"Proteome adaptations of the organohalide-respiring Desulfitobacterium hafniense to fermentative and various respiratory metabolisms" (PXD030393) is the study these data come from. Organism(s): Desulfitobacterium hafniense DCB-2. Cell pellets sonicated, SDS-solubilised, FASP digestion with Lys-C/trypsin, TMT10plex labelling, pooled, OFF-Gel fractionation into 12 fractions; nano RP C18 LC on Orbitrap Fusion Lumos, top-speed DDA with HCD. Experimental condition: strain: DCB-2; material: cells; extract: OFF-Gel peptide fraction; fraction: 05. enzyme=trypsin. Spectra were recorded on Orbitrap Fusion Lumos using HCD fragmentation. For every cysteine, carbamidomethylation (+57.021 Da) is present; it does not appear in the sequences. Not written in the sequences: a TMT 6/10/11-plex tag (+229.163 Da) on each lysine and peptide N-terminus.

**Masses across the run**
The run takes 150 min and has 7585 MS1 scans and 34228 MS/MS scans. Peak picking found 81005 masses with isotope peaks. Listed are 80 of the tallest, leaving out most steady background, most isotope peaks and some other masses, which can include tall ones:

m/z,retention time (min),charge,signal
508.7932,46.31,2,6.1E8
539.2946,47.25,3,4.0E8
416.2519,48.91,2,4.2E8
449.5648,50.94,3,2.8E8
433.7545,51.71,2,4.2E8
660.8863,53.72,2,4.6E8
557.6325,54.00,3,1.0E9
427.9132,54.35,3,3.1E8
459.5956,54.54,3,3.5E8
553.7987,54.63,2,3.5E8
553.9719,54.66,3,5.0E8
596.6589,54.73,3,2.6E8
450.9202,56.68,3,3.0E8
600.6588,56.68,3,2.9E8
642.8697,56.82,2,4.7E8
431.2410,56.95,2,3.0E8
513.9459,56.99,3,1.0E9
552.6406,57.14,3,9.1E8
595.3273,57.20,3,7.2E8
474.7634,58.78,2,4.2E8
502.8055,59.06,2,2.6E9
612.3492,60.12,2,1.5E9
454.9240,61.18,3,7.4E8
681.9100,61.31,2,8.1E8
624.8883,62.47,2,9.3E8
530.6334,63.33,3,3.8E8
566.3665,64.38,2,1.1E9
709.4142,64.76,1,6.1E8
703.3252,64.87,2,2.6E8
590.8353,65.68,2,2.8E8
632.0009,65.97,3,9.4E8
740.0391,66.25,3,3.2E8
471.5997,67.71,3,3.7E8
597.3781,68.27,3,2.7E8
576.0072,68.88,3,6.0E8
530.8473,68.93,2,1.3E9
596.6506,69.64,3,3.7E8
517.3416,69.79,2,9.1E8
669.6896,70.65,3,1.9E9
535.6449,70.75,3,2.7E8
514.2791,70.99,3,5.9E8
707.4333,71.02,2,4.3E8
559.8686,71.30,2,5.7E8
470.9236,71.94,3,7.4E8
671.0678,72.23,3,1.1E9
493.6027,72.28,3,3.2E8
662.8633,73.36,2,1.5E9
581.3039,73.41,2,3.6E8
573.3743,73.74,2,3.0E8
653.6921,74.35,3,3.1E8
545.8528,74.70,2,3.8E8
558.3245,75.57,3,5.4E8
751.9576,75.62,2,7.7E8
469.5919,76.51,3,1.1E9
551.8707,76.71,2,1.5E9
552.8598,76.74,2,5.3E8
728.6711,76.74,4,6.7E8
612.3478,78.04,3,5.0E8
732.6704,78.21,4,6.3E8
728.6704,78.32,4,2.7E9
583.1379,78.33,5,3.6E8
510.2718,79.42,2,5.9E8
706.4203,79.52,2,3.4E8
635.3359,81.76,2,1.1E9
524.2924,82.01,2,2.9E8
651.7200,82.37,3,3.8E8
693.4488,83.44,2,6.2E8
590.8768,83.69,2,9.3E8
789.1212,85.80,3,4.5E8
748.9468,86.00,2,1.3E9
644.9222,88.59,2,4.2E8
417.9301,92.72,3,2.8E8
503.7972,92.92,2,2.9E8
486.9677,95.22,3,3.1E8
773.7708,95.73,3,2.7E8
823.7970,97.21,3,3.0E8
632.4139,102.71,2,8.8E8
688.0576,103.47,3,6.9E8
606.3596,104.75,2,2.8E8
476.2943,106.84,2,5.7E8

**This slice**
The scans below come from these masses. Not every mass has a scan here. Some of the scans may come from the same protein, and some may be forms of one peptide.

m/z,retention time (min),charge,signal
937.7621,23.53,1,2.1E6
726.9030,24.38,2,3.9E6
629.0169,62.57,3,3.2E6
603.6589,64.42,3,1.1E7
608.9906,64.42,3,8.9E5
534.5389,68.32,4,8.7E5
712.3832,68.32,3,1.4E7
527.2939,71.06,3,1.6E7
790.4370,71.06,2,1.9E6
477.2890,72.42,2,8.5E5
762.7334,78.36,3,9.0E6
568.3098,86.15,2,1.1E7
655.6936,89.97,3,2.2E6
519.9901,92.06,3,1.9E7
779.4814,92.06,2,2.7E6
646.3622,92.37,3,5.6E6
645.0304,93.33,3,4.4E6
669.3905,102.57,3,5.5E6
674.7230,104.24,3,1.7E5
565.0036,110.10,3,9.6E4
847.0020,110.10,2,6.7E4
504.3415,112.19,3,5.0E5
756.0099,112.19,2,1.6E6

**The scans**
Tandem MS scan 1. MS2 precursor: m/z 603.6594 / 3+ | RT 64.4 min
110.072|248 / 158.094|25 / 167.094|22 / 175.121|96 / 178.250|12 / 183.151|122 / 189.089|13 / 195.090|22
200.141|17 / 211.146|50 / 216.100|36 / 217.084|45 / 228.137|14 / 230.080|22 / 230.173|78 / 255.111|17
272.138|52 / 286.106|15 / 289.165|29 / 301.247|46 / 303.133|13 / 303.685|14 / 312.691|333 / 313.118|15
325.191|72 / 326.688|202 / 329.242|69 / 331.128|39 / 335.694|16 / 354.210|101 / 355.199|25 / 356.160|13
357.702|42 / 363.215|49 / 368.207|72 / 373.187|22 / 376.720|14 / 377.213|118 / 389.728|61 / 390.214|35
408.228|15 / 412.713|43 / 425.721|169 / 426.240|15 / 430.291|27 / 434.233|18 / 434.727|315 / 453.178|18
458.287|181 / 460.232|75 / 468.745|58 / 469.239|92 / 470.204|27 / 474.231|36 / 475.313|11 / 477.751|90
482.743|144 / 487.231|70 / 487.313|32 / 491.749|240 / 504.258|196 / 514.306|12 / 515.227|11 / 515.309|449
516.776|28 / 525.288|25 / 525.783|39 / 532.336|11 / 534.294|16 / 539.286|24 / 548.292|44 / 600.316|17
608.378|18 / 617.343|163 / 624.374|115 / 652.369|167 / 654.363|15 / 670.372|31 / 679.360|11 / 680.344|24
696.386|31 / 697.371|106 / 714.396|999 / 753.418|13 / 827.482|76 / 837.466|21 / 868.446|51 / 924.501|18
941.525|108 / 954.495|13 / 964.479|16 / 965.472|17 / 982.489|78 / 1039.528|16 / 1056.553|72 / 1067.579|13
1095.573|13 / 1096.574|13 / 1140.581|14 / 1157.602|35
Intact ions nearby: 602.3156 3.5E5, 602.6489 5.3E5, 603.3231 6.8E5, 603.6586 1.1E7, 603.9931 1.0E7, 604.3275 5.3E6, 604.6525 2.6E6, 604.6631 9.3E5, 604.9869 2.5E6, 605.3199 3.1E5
Ion assignments: y1+ +R (175.121); y2+ +N (289.165); y3+ +T (390.214); y4+ +N (504.258); y5+ +I (617.343); y6+ +P (714.396); y6++ (357.702); y7+ +L (827.482); y8+ +N (941.525); y9+ +D (1056.553); y10+ +T (1157.602); b1+ +V (329.242); b2+ +E (458.287); b3+ +G (515.309); b4+ +H (652.369); b4++ (326.688); b5+ +T (753.418); b5++ (377.213); b6+ +D (868.446); b6++ (434.727); b7+ +N (982.489); b7++ (491.749); b8+ +L (1095.573); b8++ (548.292); y1-NH3+ (158.094); y2-NH3+ (272.138); y3-NH3+ (373.187); y4-NH3+ (487.231); y5-NH3+ (600.316); y6-H2O+ (696.386); y6-NH3+ (697.371); y8-NH3+ (924.501); y9-NH3+ (1039.528); y10-NH3+ (1140.581); b5-H2O++ (368.207); b6-H2O++ (425.721); b7-H2O+ (964.479); b7-NH3+ (965.472); b7-H2O++ (482.743); b8-H2O++ (539.286); a1+ (301.247); a2+ (430.291); a3+ (487.313); a4+ (624.374); a7+ (954.495); a8+ (1067.579); internal-GH-CO (167.094); internal-LP-CO (183.151); internal-TD-CO (189.089); internal-GH (195.090); internal-NL-CO (200.141); internal-LP (211.146); internal-NT (216.100); internal-TD (217.084); internal-NL (228.137); internal-DN (230.080); internal-TDN-H2O (313.118); internal-NLP (325.191); internal-TDN (331.128); internal-PINT (426.240); H immonium (110.072); tag ion (230.173); b8+ isotope (1096.574)
Match: VEGHTDNLPINTNR
Confidence in the match: high, 99%
Source protein: OmpA/MotB domain protein (Dhaf_4200, B8FTW5)

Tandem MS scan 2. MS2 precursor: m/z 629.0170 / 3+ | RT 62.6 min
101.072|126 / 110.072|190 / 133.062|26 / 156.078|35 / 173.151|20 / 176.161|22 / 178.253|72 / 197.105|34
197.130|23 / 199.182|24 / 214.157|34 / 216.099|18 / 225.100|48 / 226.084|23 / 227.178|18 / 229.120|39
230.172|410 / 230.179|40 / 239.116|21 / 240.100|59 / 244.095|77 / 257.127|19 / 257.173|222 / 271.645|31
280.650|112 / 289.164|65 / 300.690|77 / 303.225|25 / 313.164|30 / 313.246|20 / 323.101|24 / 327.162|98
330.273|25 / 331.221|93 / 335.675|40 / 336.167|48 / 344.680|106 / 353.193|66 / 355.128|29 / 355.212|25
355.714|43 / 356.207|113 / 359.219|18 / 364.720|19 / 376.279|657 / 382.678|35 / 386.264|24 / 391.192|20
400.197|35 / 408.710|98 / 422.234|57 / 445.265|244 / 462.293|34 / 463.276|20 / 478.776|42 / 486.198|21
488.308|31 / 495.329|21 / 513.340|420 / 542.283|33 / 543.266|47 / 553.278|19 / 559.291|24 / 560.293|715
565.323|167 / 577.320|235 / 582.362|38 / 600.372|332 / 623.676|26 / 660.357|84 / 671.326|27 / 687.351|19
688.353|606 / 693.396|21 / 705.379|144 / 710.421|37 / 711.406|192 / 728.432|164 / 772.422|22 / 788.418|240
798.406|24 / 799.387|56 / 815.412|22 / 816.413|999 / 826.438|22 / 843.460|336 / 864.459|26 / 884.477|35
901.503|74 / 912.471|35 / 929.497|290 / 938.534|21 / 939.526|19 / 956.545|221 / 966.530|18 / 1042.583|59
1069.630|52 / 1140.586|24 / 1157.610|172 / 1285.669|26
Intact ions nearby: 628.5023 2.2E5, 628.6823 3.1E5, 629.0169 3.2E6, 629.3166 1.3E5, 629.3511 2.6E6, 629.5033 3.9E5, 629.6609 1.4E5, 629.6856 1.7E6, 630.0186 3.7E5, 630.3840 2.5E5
Ion assignments: y1+ +K (376.279); y2+ +H (513.340); y2++ (257.173); y3+ +S (600.372); y3++ (300.690); y4+ +Q (728.432); y4++ (364.720); y5+ +D (843.460); y5++ (422.234); y6+ +L (956.545); y6++ (478.776); y7+ +I (1069.630); b1+ +T (331.221); b2+ +N (445.265); b3+ +D (560.293); b4+ +Q (688.353); b5+ +Q (816.413); b6+ +I (929.497); b7+ +L (1042.583); b8+ +D (1157.610); b9+ +Q (1285.669); y2-H2O+ (495.329); y3-H2O+ (582.362); y4-H2O+ (710.421); y4-NH3+ (711.406); y4-H2O++ (355.714); y4-NH3++ (356.207); y5-NH3+ (826.438); y6-H2O+ (938.534); y6-NH3+ (939.526); b3-H2O+ (542.283); b3-NH3+ (543.266); b4-NH3+ (671.326); b5-H2O+ (798.406); b5-NH3+ (799.387); b6-NH3+ (912.471); b8-NH3+ (1140.586); a1+ (303.225); a4+ (660.357); a5+ (788.418); a6+ (901.503); internal-SH-CO (197.105); internal-IL-CO (199.182); internal-QS (216.099); internal-SH (225.100); internal-IL (227.178); internal-LD (229.120); internal-DQ (244.095); internal-QQ (257.127); internal-NDQQ (486.198); Q immonium (101.072); H immonium (110.072); tag ion (230.172)
Match: TNDQQILDQSHK
Confidence in the match: high, 99%
Source protein: Glyceraldehyde-3-phosphate dehydrogenase (Dhaf_2781, B8FX86)

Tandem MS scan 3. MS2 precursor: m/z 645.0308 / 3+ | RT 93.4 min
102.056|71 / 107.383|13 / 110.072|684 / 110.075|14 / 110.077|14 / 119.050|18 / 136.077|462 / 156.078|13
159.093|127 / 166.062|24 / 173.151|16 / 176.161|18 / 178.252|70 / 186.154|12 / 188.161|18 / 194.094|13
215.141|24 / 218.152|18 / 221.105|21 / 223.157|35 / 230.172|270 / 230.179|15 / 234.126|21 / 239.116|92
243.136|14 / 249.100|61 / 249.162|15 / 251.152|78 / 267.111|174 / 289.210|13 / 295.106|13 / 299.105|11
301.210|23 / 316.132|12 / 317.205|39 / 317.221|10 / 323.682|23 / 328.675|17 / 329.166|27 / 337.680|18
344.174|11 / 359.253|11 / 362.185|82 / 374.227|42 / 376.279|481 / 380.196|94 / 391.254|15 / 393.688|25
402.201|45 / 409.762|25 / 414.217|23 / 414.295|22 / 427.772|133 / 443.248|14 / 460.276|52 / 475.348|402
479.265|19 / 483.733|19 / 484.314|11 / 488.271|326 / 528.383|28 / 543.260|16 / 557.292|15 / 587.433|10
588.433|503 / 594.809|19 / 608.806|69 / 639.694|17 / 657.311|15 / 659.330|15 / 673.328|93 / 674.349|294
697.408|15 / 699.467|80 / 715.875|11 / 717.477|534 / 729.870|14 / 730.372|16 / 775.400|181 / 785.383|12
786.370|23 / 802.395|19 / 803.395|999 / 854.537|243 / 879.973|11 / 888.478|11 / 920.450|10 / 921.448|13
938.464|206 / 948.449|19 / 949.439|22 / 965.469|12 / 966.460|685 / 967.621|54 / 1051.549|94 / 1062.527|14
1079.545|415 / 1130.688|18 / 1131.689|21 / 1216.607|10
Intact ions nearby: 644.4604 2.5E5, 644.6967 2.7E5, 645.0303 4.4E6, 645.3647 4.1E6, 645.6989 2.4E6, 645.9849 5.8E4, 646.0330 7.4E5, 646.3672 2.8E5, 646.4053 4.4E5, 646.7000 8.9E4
Ion assignments: y1+ +K (376.279); y2+ +V (475.348); y3+ +L (588.433); y4+ +E (717.477); y5+ +H (854.537); y5++ (427.772); y6+ +L (967.621); y6++ (484.314); y7+ +Y (1130.688); b1+ +S (317.205); b2+ +G (374.227); b3+ +N (488.271); b4+ +W (674.349); b5+ +E (803.395); b6+ +Y (966.460); b7+ +L (1079.545); b8+ +H (1216.607); b8++ (608.806); b9++ +E (673.328); b10++ +L (729.870); y1-NH3+ (359.253); y4-H2O+ (699.467); b5-H2O+ (785.383); b5-NH3+ (786.370); b6-H2O+ (948.449); b6-NH3+ (949.439); b7-NH3+ (1062.527); a1+ (289.210); a3+ (460.276); a5+ (775.400); a6+ (938.464); a7+ (1051.549); internal-EL-CO (215.141); internal-LH-CO (223.157); internal-HE-CO (239.116); internal-EL (243.136); internal-HE-H2O (249.100); internal-LH (251.152); internal-HE (267.111); internal-WE (316.132); internal-LHE-H2O (362.185); internal-LHE (380.196); internal-YLH (414.217); internal-HELV (479.265); internal-EYLH (543.260); E immonium (102.056); H immonium (110.072); Y immonium (136.077); W immonium (159.093); tag ion (230.172); b10++ isotope (730.372); y7+ isotope (1131.689)
Match: SGNWEYLHELVK
Confidence in the match: high, 99%
Source protein: tetrahydrofolate synthase (Dhaf_4360, B8FVG3)

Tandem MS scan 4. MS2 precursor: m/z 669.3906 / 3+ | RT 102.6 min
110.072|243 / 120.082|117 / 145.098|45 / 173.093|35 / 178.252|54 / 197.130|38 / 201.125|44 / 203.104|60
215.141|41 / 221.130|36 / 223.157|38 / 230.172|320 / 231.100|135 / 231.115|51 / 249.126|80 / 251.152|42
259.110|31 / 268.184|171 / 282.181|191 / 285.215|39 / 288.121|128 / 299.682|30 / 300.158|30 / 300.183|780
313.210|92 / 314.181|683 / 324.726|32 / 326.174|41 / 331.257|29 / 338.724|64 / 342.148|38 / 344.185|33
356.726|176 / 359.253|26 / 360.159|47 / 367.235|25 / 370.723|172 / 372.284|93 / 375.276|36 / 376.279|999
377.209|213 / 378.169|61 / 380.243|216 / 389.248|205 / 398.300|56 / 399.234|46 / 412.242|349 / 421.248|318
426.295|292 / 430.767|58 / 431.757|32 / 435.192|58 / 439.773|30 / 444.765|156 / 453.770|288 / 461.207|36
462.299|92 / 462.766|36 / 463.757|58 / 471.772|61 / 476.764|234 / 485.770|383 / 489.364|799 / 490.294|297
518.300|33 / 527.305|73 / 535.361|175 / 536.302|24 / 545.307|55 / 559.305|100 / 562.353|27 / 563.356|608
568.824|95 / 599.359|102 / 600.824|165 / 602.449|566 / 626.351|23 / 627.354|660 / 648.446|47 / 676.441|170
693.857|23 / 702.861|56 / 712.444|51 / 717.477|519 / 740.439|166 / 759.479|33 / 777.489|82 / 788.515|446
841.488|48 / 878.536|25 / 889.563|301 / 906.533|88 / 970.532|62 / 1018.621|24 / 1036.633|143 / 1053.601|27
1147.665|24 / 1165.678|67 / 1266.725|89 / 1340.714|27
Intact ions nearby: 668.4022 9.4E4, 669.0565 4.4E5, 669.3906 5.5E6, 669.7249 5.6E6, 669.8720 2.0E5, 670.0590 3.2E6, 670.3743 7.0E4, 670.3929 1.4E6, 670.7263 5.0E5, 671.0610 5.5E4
Ion assignments: y1+ +K (376.279); y2+ +I (489.364); y3+ +L (602.449); y4+ +D (717.477); y5+ +A (788.515); y6+ +T (889.563); y7+ +F (1036.633); y8+ +E (1165.678); y9+ +T (1266.725); b1+ +M[Oxidation] (377.209); b2+ +I (490.294); b3+ +H (627.354); b3++ (314.181); b4+ +I (740.439); b4++ (370.723); b5+ +T (841.488); b5++ (421.248); b6+ +E (970.532); b6++ (485.770); b7++ +F (559.305); b10++ +TAD (702.861); y1-NH3+ (359.253); y7-H2O+ (1018.621); y8-H2O+ (1147.665); b2-CH4SO+ (426.295); b3-CH4SO+ (563.356); b4-CH4SO+ (676.441); b5-CH4SO+ (777.489); b5-H2O++ (412.242); b6-CH4SO+ (906.533); b6-H2O++ (476.764); b7-CH4SO+ (1053.601); b8-H2O++ (600.824); b10-CH4SO+ (1340.714); b10-H2O++ (693.857); a2+ (462.299); a3+ (599.359); a4+ (712.444); internal-TA-CO (145.098); internal-TA (173.093); internal-IT-H2O (197.130); internal-TE-CO (203.104); internal-IT (215.141); internal-FT-CO (221.130); internal-IH-CO (223.157); internal-TE (231.100); internal-FT-H2O (231.115); internal-FT (249.126); internal-IH (251.152); internal-TAD (288.121); internal-ADL (300.158); internal-ITE-H2O (326.174); internal-ITE (344.185); internal-TEF-H2O (360.159); internal-TEF (378.169); internal-FTAD (435.192); H immonium (110.072); F immonium (120.082); tag ion (230.172)
Match: M[Oxidation]IHITEFTADLIK
Confidence in the match: high, 99%
Source protein: 4Fe-4S ferredoxin, iron-sulfur binding (Dhaf_0257, B8G0Q6)

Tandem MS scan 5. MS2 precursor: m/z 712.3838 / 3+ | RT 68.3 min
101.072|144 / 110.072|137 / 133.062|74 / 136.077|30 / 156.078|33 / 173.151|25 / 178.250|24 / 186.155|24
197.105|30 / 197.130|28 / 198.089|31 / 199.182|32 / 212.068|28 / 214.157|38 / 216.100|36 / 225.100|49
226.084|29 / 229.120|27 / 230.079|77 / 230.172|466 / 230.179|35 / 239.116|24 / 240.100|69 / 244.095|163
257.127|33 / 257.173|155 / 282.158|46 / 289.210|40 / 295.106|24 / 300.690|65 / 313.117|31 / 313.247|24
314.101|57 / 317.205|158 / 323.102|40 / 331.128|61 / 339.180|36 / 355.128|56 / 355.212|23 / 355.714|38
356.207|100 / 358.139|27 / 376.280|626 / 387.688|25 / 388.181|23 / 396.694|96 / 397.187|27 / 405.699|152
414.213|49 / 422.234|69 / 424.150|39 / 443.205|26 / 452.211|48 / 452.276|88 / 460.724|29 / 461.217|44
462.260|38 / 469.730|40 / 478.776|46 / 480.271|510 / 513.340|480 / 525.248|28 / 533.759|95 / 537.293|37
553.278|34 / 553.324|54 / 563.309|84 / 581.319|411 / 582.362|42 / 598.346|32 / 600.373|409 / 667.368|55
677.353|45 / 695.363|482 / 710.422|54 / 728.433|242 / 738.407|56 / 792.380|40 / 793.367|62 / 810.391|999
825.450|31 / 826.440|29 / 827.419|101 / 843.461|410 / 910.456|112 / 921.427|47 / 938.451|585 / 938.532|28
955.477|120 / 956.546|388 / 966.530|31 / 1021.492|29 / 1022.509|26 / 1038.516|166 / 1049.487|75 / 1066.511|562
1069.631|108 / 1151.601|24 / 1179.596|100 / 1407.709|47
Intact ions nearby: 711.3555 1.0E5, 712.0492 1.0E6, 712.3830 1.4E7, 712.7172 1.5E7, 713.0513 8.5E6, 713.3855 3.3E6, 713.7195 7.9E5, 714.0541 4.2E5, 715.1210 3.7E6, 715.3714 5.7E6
Relative to scan 2, this peptide measures about 250.10 Da heavier. The peaks in common include scan 2's y3+, y3++, y4+, y5+, y5++, y6+, y6++ and y7+. Shifted by that mass: scan 2's b1+ to 581.319 (b3+ here), b2+ to 695.363 (b4+ here), b3+ to 810.391 (b5+ here), b4+ to 938.451 (b6+ here), b5+ to 1066.511 (b7+ here).
Ion assignments: y1+ +K (376.280); y2+ +H (513.340); y2++ (257.173); y3+ +S (600.373); y3++ (300.690); y4+ +Q (728.433); y5+ +D (843.461); y5++ (422.234); y6+ +L (956.546); y6++ (478.776); y7+ +I (1069.631); b1+ +S (317.205); b2+ +Y (480.271); b3+ +T (581.319); b4+ +N (695.363); b5+ +D (810.391); b6+ +Q (938.451); b7+ +Q (1066.511); b8+ +I (1179.596); b10+ +LD (1407.709); y3-H2O+ (582.362); y4-H2O+ (710.422); y4-H2O++ (355.714); y4-NH3++ (356.207); y5-H2O+ (825.450); y5-NH3+ (826.440); y6-H2O+ (938.532); b2-H2O+ (462.260); b3-H2O+ (563.309); b4-H2O+ (677.353); b5-H2O+ (792.380); b5-NH3+ (793.367); b6-NH3+ (921.427); b7-NH3+ (1049.487); a1+ (289.210); a2+ (452.276); a3+ (553.324); a4+ (667.368); a6+ (910.456); a7+ (1038.516); a8+ (1151.601); internal-SH-CO (197.105); internal-TN-H2O (198.089); internal-TN (216.100); internal-SH (225.100); internal-LD (229.120); internal-ND (230.079); internal-DQ (244.095); internal-QQ (257.127); internal-TND-H2O (313.117); internal-TND (331.128); internal-NDQ (358.139); Q immonium (101.072); H immonium (110.072); Y immonium (136.077); tag ion (230.172)
Match: SYTNDQQILDQSHK
Confidence in the match: high, 99%
Source protein: Glyceraldehyde-3-phosphate dehydrogenase (Dhaf_2781, B8FX86)

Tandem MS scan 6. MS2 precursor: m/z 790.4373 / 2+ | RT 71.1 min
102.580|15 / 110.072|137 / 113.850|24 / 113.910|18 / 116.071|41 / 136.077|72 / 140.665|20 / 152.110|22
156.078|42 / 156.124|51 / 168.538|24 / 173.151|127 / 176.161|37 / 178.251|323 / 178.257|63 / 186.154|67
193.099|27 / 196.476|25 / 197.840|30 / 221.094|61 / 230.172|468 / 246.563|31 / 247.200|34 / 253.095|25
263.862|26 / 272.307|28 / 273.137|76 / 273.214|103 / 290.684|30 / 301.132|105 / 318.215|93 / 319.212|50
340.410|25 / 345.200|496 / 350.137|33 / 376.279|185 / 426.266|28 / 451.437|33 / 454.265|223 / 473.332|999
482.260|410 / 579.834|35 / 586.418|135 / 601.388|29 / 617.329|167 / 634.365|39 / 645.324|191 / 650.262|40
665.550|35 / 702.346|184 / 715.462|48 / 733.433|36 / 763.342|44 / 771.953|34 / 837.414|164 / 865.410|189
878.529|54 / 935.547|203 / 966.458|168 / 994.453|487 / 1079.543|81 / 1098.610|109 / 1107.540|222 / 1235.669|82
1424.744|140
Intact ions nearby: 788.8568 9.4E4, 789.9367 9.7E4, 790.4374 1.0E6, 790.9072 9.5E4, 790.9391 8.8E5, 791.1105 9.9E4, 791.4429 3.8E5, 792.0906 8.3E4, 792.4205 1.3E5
Ion assignments: y1+ +K (376.279); y2+ +P (473.332); y3+ +L (586.418); y4+ +E (715.462); y5+ +Y (878.529); y6+ +G (935.547); y7+ +Y (1098.610); y8+ +H (1235.669); b1+ +D (345.200); b2+ +H (482.260); b3+ +Y (645.324); b4+ +G (702.346); b5+ +Y (865.410); b6+ +E (994.453); b7+ +L (1107.540); a2+ (454.265); a3+ (617.329); a5+ (837.414); a6+ (966.458); a7+ (1079.543); internal-YG-CO (193.099); internal-YG (221.094); internal-HY-CO (273.137); internal-HY (301.132); internal-GYE (350.137); H immonium (110.072); Y immonium (136.077); tag ion (230.172)
Match: DHYGYELPK
Confidence in the match: high, 99%
Source protein: Transcriptional regulator, MerR family (Dhaf_1962, B8FR87)

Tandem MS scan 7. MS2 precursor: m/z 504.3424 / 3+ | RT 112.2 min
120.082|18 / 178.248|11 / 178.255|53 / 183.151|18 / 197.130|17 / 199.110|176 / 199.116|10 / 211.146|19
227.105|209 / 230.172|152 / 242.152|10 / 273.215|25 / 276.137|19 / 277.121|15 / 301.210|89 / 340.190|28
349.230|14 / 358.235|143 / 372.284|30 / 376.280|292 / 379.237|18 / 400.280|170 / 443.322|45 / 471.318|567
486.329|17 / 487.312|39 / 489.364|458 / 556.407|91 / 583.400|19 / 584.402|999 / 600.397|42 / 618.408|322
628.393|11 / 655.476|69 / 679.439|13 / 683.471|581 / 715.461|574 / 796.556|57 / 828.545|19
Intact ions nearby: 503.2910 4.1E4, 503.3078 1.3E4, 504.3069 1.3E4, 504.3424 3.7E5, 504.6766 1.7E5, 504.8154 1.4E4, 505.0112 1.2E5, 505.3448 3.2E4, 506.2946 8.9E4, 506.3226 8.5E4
Ion assignments: y1+ +K (376.280); y2+ +L (489.364); y3+ +E (618.408); y4+ +P (715.461); y4++ (358.235); y5+ +L (828.545); b1+ +A (301.210); b2+ +V (400.280); b3+ +A (471.318); b4+ +L (584.402); b5+ +V (683.471); b6+ +L (796.556); y3-H2O+ (600.397); y4-H2O++ (349.230); a1+ (273.215); a2+ (372.284); a3+ (443.322); a4+ (556.407); a5+ (655.476); internal-LP-CO (183.151); internal-PE-CO (199.110); internal-LP (211.146); internal-PE (227.105); internal-LPE (340.190); tag ion (230.172)
Match: AVALVLPELK
Confidence in the match: high, 99%
Source protein: Glyceraldehyde-3-phosphate dehydrogenase (Dhaf_2781, B8FX86)

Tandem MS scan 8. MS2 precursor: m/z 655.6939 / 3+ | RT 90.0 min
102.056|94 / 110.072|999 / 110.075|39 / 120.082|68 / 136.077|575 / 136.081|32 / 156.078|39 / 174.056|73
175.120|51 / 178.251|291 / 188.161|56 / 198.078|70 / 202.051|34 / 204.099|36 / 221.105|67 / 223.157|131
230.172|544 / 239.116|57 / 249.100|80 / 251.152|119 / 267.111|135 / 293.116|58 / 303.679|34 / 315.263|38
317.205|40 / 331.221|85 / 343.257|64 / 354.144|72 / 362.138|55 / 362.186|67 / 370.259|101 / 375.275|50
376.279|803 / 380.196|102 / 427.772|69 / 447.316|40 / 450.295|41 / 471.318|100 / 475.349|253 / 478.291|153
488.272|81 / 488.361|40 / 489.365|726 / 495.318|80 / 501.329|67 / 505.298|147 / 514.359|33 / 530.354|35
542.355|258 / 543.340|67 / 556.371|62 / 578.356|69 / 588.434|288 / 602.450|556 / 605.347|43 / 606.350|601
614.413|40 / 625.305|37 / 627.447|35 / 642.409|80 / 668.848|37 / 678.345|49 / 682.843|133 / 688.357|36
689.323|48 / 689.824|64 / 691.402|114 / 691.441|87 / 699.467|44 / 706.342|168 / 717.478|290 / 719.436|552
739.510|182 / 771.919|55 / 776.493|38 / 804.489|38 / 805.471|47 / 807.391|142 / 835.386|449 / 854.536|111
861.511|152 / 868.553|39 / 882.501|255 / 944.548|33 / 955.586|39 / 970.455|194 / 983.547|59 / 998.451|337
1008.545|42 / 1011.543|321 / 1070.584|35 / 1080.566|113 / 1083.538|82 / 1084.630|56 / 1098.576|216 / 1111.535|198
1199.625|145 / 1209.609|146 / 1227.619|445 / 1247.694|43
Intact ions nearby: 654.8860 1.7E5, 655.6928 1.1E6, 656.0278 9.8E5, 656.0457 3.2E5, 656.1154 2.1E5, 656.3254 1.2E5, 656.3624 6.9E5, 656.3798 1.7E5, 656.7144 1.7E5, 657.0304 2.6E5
Compared with scan 3, the neutral mass is about 31.99 Da heavier. Shared peaks include that scan's b1+, b3+, y1+, y2+, y3+, y4+, y5+ and y5++. Moved by the same mass, divided by the ion's charge: that scan's b4+ to 706.342, b5+ to 835.386, b6+ to 998.451, b7+ to 1111.535, b9++ to 689.323.
Ion assignments: y1+ +K (376.279); y2+ +V (475.349); y3+ +L (588.434); y4+ +E (717.478); y5+ +H (854.536); y5++ (427.772); b1+ +S (317.205); b3+ +GN (488.272); b4+ +W[Dioxidation] (706.342); b5+ +E (835.386); b6+ +Y (998.451); b7+ +L (1111.535); b9++ +HE (689.323); y4-H2O+ (699.467); a4+ (678.345); a5+ (807.391); a6+ (970.455); a7+ (1083.538); internal-LHE-H2O (362.186); internal-LHE (380.196); E immonium (102.056); H immonium (110.072); Y immonium (136.077); tag ion (230.172); b9++ isotope (689.824)
Match: SGNW[Dioxidation]EYLHELVK
Confidence in the match: fairly high, 90%
Source protein: tetrahydrofolate synthase (Dhaf_4360, B8FVG3)

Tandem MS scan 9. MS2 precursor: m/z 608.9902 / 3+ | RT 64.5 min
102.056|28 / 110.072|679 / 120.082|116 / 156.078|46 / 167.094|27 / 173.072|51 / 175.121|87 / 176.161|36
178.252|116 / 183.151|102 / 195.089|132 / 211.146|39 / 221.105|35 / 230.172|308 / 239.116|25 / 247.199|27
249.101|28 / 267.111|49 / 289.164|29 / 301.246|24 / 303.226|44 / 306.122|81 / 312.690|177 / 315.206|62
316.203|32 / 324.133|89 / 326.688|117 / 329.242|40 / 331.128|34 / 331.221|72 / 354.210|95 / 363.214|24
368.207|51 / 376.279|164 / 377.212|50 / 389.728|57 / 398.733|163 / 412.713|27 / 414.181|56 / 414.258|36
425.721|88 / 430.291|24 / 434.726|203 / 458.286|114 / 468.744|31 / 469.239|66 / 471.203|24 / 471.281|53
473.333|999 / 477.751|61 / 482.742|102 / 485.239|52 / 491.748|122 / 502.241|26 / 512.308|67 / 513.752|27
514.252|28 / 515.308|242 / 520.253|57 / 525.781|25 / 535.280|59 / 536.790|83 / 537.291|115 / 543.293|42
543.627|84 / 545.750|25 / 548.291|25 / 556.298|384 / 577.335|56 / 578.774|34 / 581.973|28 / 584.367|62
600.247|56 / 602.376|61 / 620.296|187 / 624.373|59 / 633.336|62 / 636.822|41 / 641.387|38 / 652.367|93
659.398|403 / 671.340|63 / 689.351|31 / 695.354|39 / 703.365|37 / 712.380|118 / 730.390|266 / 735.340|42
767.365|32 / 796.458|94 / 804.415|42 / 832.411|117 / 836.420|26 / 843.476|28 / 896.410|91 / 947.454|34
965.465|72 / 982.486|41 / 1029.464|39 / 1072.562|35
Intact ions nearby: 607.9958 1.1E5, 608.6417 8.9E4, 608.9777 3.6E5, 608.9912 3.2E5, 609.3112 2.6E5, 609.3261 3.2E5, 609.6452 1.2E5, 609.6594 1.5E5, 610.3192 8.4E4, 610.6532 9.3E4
Ion assignments: -
Match: no reliable match

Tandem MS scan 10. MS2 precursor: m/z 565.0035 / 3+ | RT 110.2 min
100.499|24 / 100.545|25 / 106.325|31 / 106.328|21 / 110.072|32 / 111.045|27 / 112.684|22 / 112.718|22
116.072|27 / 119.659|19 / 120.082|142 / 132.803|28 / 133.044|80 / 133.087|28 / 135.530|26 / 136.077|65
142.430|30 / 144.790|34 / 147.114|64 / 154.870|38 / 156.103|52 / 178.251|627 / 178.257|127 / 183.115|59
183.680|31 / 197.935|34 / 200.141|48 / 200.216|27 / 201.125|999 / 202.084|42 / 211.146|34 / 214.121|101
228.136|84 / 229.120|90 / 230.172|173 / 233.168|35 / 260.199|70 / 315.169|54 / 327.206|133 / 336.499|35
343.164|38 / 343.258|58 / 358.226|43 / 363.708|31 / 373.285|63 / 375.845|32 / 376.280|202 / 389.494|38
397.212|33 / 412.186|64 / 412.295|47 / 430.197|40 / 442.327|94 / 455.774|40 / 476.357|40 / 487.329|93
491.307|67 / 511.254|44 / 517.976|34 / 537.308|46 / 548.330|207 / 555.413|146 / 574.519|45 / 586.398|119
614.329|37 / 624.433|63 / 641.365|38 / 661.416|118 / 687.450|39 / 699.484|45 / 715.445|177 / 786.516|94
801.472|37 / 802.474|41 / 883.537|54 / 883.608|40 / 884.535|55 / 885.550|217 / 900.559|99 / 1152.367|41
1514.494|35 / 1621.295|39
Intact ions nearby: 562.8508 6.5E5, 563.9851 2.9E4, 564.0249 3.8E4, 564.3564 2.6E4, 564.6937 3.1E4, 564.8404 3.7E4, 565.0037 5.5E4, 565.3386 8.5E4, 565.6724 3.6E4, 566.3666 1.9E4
Ion assignments: y1+ +K (376.280); y2+ +D (491.307); y3+ +G (548.330); y4+ +L (661.416); b1+ +L (343.258); b2+ +V (442.327); b3+ +L (555.413); b4+ +C (715.445); b6+ +LG (885.550); y6-CH4SO+ (801.472); a4+ (687.450); C(cam) immonium (133.044); tag ion (230.172)
Match: LVLCLGM[Oxidation]LGDK
Confidence in the match: high, 99%
Source protein: tetrahydrofolate synthase (Dhaf_4360, B8FVG3)

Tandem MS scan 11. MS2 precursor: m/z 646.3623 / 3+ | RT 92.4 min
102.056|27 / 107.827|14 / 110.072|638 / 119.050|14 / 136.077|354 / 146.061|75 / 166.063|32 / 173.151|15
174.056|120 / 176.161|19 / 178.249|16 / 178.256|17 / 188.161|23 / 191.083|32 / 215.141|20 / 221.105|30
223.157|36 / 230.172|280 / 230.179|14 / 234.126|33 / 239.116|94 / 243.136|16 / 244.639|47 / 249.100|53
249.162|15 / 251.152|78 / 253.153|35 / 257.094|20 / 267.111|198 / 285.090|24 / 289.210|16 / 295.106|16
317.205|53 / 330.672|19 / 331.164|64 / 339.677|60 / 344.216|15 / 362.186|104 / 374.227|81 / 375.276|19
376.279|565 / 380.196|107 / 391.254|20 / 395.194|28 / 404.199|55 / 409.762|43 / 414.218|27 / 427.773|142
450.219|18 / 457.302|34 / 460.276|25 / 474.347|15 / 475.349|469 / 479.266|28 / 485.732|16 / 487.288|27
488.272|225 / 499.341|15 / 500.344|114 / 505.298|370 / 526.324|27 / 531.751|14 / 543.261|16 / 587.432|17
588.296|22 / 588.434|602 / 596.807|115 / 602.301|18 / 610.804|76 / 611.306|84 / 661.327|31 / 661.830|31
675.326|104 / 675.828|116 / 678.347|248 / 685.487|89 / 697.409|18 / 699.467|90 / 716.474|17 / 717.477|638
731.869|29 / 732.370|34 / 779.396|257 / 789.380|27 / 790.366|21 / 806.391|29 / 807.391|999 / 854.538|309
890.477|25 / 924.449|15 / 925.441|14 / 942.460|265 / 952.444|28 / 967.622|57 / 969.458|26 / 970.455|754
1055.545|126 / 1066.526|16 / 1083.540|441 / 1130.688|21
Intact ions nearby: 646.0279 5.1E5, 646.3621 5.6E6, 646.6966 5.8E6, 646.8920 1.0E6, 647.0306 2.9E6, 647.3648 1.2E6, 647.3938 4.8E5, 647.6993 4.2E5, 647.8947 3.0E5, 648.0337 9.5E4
Against scan 3, this peptide measures about 3.99 Da heavier. Recurring here: scan 3's y1+, y2+, y3+, y4+, y5+, y5++, y6+ and y7+. Moved by the same mass, divided by the ion's charge: that scan's b4+ to 678.347, b5+ to 807.391, b6+ to 970.455, b7+ to 1083.540, b8++ to 610.804.
Ion assignments: y1+ +K (376.279); y2+ +V (475.349); y3+ +L (588.434); y4+ +E (717.477); y5+ +H (854.538); y5++ (427.773); y6+ +L (967.622); y7+ +Y (1130.688); b1+ +S (317.205); b2+ +G (374.227); b3+ +N (488.272); b4+ +W[Trp->Kynurenin] (678.347); b5+ +E (807.391); b6+ +Y (970.455); b7+ +L (1083.540); b8++ +H (610.804); b9++ +E (675.326); b10++ +L (731.869); y4-H2O+ (699.467); b4-NH3+ (661.327); b5-H2O+ (789.380); b5-NH3+ (790.366); b6-H2O+ (952.444); a1+ (289.210); a3+ (460.276); a5+ (779.396); a6+ (942.460); a7+ (1055.545); internal-EL-CO (215.141); internal-LH-CO (223.157); internal-HE-CO (239.116); internal-EL (243.136); internal-HE-H2O (249.100); internal-LH (251.152); internal-HE (267.111); internal-LHE-H2O (362.186); internal-LHE (380.196); internal-YLH (414.218); internal-HELV (479.266); internal-EYLH (543.261); E immonium (102.056); H immonium (110.072); Y immonium (136.077); tag ion (230.172); b8++ isotope (611.306); b9++ isotope (675.828); b10++ isotope (732.370)
Match: SGNW[Trp->Kynurenin]EYLHELVK
Confidence in the match: fairly high, 90%
Source protein: tetrahydrofolate synthase (Dhaf_4360, B8FVG3)

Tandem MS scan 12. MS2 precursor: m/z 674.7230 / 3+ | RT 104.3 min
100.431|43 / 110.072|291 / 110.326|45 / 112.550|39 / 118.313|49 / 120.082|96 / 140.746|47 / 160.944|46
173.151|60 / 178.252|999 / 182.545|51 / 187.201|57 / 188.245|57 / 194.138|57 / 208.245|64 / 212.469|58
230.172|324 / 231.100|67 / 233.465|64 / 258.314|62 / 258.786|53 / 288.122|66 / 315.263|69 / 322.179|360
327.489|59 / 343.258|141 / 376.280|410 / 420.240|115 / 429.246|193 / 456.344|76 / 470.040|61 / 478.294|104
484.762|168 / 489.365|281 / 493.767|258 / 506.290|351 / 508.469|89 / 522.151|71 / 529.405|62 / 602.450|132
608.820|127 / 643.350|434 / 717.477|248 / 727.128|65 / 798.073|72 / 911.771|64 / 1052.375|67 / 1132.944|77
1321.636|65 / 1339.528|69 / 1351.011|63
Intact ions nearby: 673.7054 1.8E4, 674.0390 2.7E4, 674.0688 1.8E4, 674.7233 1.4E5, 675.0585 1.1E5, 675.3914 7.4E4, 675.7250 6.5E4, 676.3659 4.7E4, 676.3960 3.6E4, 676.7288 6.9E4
Against scan 4, this peptide measures about 16.00 Da heavier. Recurring here: that scan's y1+, y2+, y3+ and y4+. Moved by the same mass, divided by the ion's charge: scan 4's b2+ to 506.290, b3+ to 643.350, b3++ to 322.179, b5++ to 429.246, b6++ to 493.767.
Ion assignments: y1+ +K (376.280); y2+ +I (489.365); y3+ +L (602.450); y4+ +D (717.477); b2+ +M[Dioxidation]I (506.290); b3+ +H (643.350); b3++ (322.179); b5++ +IT (429.246); b6++ +E (493.767); b5-H2O++ (420.240); b6-H2O++ (484.762); b8-H2O++ (608.820); a2+ (478.294); internal-TE (231.100); internal-TAD (288.122); H immonium (110.072); F immonium (120.082); tag ion (230.172)
Match: M[Dioxidation]IHITEFTADLIK
Confidence in the match: fairly high, 90%
Source protein: 4Fe-4S ferredoxin, iron-sulfur binding (Dhaf_0257, B8G0Q6)

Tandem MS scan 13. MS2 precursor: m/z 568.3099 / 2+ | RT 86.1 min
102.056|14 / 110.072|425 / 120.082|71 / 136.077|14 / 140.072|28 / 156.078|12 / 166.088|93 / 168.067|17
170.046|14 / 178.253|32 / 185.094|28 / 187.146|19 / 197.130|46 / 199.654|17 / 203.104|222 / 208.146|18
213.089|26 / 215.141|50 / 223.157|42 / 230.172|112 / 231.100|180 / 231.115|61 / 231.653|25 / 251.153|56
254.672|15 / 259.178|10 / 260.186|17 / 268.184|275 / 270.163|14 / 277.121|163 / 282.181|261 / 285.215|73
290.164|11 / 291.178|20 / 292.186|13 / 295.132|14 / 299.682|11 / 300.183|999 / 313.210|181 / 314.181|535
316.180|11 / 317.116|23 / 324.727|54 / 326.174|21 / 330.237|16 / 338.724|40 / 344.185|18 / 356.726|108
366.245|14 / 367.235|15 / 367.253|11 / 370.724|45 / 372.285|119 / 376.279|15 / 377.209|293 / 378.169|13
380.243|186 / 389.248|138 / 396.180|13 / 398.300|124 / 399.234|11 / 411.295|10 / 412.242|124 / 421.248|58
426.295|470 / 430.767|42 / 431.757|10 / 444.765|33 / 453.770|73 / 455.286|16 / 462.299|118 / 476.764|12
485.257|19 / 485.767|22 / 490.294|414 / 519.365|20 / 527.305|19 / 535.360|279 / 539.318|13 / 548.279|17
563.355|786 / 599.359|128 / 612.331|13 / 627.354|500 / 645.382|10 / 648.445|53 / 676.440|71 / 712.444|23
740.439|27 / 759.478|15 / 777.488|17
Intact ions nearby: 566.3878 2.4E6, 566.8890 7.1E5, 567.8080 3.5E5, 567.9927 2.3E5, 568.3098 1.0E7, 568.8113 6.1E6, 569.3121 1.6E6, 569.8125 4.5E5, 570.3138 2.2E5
Against scan 4, this peptide measures about 870.54 Da lighter. Recurring here: scan 4's b1+, b2+, b3+, b4+, b4++, b5++ and b6++. Moved by the same mass: that scan's y7+ to 166.088 (y1+ here), y8+ to 295.132 (y2+ here), y9+ to 396.180 (y3+ here).
Ion assignments: y1+ +F (166.088); y2+ +E (295.132); y3+ +T (396.180); b1+ +M[Oxidation] (377.209); b2+ +I (490.294); b3+ +H (627.354); b4+ +I (740.439); b4++ (370.724); b5++ +T (421.248); b6++ +E (485.767); y2-H2O+ (277.121); y3-H2O+ (378.169); b2-CH4SO+ (426.295); b3-CH4SO+ (563.355); b4-CH4SO+ (676.440); b5-CH4SO+ (777.488); b5-H2O++ (412.242); b6-H2O++ (476.764); a2+ (462.299); a3+ (599.359); a4+ (712.444); internal-ITE-H2O (326.174); internal-ITE (344.185); E immonium (102.056); H immonium (110.072); F immonium (120.082); tag ion (230.172)
Match: M[Oxidation]IHITEF
Confidence in the match: high, 99%
Source protein: 4Fe-4S ferredoxin, iron-sulfur binding (Dhaf_0257, B8G0Q6)

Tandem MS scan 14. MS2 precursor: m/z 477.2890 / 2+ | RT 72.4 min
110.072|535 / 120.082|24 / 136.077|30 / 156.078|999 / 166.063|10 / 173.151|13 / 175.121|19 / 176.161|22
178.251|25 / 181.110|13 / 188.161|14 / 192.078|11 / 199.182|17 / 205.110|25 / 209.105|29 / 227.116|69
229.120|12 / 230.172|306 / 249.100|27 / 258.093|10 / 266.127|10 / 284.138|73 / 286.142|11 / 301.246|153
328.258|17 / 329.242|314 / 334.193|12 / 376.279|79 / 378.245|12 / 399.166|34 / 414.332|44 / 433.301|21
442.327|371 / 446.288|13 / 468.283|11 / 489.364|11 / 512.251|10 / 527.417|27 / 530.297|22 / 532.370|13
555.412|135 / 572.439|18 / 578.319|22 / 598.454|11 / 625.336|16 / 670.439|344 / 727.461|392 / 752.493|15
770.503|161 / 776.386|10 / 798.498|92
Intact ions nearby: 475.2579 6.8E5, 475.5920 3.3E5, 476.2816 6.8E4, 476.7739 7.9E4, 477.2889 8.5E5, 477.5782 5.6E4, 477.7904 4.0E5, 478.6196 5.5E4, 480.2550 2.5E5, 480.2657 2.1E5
Ion assignments: y1+ +H (156.078); y2+ +A (227.116); y3+ +G (284.138); y4+ +D (399.166); y5+ +I (512.251); y6+ +L (625.336); b1+ +V (329.242); b2+ +L (442.327); b3+ +I (555.412); b4+ +D (670.439); b5+ +G (727.461); b6+ +A (798.498); y2-H2O+ (209.105); y3-H2O+ (266.127); a1+ (301.246); a2+ (414.332); a3+ (527.417); a6+ (770.503); precursor-H2O++ (468.283); internal-ID (229.120); internal-IDG (286.142); H immonium (110.072); tag ion (230.172)
Match: VLIDGAH
Confidence in the match: high, 99%
Source protein: tetrahydrofolate synthase (Dhaf_4360, B8FVG3)

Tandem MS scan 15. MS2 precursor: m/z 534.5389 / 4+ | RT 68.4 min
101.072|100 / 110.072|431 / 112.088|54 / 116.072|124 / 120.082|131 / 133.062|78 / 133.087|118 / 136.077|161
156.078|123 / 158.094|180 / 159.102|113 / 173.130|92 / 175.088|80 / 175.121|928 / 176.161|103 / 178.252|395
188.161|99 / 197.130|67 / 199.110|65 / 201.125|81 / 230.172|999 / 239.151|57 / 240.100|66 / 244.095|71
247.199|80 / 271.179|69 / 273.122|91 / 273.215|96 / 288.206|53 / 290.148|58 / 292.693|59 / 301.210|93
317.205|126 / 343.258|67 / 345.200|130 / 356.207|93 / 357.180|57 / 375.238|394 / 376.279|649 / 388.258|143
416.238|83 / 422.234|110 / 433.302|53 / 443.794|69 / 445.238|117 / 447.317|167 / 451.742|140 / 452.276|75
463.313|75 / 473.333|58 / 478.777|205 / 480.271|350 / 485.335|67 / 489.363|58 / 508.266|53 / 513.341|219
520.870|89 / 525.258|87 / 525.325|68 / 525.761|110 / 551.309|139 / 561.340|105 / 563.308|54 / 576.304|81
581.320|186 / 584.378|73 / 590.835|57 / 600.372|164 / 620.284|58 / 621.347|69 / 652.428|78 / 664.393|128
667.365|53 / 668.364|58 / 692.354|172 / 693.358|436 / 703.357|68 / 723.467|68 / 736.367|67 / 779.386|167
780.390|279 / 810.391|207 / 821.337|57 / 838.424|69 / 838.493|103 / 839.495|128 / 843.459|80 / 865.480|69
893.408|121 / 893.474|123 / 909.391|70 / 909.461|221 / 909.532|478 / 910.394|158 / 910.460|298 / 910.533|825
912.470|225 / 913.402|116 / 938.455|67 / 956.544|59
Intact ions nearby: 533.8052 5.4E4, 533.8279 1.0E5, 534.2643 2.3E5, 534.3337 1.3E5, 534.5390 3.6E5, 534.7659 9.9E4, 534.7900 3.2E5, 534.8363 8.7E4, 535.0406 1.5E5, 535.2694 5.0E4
The same neutral mass as scan 5, at another charge and at about the same time. The peaks in common include that scan's b6+, y1+, y2+, y3+, y5+, y5++, y6+ and y6++.
Ion assignments: y1+ +K (376.279); y2+ +H (513.341); y3+ +S (600.372); y5+ +DQ (843.459); y5++ (422.234); y6+ +L (956.544); y6++ (478.777); b1+ +S (317.205); b2+ +Y (480.271); b3+ +T (581.320); b5+ +ND (810.391); b6+ +Q (938.455); y4-NH3++ (356.207); y8-NH3++ (590.835); b3-H2O+ (563.308); a2+ (452.276); a6+ (910.460); internal-LDQ (357.180); Q immonium (101.072); H immonium (110.072); Y immonium (136.077); tag ion (230.172)
Match: SYTNDQQILDQSHK
Confidence in the match: high, 99%
Source protein: Glyceraldehyde-3-phosphate dehydrogenase (Dhaf_2781, B8FX86)

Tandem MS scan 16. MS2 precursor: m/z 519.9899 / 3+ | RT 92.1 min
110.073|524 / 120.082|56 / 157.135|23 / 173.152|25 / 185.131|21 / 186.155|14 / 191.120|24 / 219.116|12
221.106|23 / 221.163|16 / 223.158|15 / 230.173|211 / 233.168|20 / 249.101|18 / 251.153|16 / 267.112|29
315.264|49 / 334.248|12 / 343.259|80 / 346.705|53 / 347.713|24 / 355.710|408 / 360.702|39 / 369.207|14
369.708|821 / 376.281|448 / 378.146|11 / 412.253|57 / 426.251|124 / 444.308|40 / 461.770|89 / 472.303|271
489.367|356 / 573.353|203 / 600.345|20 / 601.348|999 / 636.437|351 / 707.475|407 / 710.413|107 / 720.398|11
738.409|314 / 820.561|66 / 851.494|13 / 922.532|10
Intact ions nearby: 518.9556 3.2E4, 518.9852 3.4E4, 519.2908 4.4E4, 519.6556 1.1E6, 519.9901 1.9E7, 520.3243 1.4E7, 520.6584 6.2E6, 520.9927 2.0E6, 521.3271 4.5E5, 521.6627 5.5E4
Ion assignments: y1+ +K (376.281); y2+ +L (489.367); y3+ +F (636.437); y4+ +A (707.475); y5+ +L (820.561); b1+ +I (343.259); b2+ +E (472.303); b3+ +E (601.348); b4+ +H (738.409); b4++ (369.708); b5+ +L (851.494); b5++ (426.251); b6+ +A (922.532); b6++ (461.770); b4-H2O+ (720.398); b4-H2O++ (360.702); a1+ (315.264); a2+ (444.308); a3+ (573.353); a4+ (710.413); internal-LA-CO (157.135); internal-LA (185.131); internal-AF-CO (191.120); internal-AF (219.116); internal-HL-CO (223.158); internal-EH-H2O (249.101); internal-HL (251.153); internal-EH (267.112); H immonium (110.073); F immonium (120.082); tag ion (230.173)
Match: IEEHLAFLK
Confidence in the match: high, 99%
Source protein: Transcriptional regulator, MerR family (Dhaf_1962, B8FR87)

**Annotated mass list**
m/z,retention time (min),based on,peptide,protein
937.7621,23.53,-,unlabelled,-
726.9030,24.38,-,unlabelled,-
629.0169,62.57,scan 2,TNDQQILDQSHK,Glyceraldehyde-3-phosphate dehydrogenase (B8FX86)
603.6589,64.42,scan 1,VEGHTDNLPINTNR,OmpA/MotB domain protein (B8FTW5)
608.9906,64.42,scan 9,unlabelled,-
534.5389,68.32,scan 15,SYTNDQQILDQSHK,Glyceraldehyde-3-phosphate dehydrogenase (B8FX86)
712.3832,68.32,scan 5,SYTNDQQILDQSHK,Glyceraldehyde-3-phosphate dehydrogenase (B8FX86)
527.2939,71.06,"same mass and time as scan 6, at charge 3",DHYGYELPK,"Transcriptional regulator, MerR family (B8FR87)"
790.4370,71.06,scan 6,DHYGYELPK,"Transcriptional regulator, MerR family (B8FR87)"
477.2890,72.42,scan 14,VLIDGAH,tetrahydrofolate synthase (B8FVG3)
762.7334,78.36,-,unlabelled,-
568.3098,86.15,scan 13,M[Oxidation]IHITEF,"4Fe-4S ferredoxin, iron-sulfur binding (B8G0Q6)"
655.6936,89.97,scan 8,SGNW[Dioxidation]EYLHELVK,tetrahydrofolate synthase (B8FVG3)
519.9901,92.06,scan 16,IEEHLAFLK,"Transcriptional regulator, MerR family (B8FR87)"
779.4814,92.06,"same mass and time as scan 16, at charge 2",IEEHLAFLK,"Transcriptional regulator, MerR family (B8FR87)"
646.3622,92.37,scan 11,SGNW[Trp->Kynurenin]EYLHELVK,tetrahydrofolate synthase (B8FVG3)
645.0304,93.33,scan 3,SGNWEYLHELVK,tetrahydrofolate synthase (B8FVG3)
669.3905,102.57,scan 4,M[Oxidation]IHITEFTADLIK,"4Fe-4S ferredoxin, iron-sulfur binding (B8G0Q6)"
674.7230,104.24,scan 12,M[Dioxidation]IHITEFTADLIK,"4Fe-4S ferredoxin, iron-sulfur binding (B8G0Q6)"
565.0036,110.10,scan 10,LVLCLGM[Oxidation]LGDK,tetrahydrofolate synthase (B8FVG3)
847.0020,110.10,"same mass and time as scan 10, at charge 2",LVLCLGM[Oxidation]LGDK,tetrahydrofolate synthase (B8FVG3)
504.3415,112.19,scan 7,AVALVLPELK,Glyceraldehyde-3-phosphate dehydrogenase (B8FX86)
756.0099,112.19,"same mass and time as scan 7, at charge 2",AVALVLPELK,Glyceraldehyde-3-phosphate dehydrogenase (B8FX86)

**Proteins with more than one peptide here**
- Scans 2, 5, 7 and 15: 3 peptides of Glyceraldehyde-3-phosphate dehydrogenase (Dhaf_2781, B8FX86). These scans cover residues 180-193 and 215-224 of its 334 residues.
- Scans 3, 8, 10, 11 and 14: 3 peptides of tetrahydrofolate synthase (Dhaf_4360, B8FVG3). These scans cover residues 334-340, 360-370 and 396-407 of its 459 residues.
- Scans 4, 12 and 13: 2 peptides of 4Fe-4S ferredoxin, iron-sulfur binding (Dhaf_0257, B8G0Q6). These scans cover residues 371-383 of its 542 residues.
- Scans 6 and 16: 2 peptides of Transcriptional regulator, MerR family (Dhaf_1962, B8FR87). These scans cover residues 141-149 and 191-199 of its 250 residues.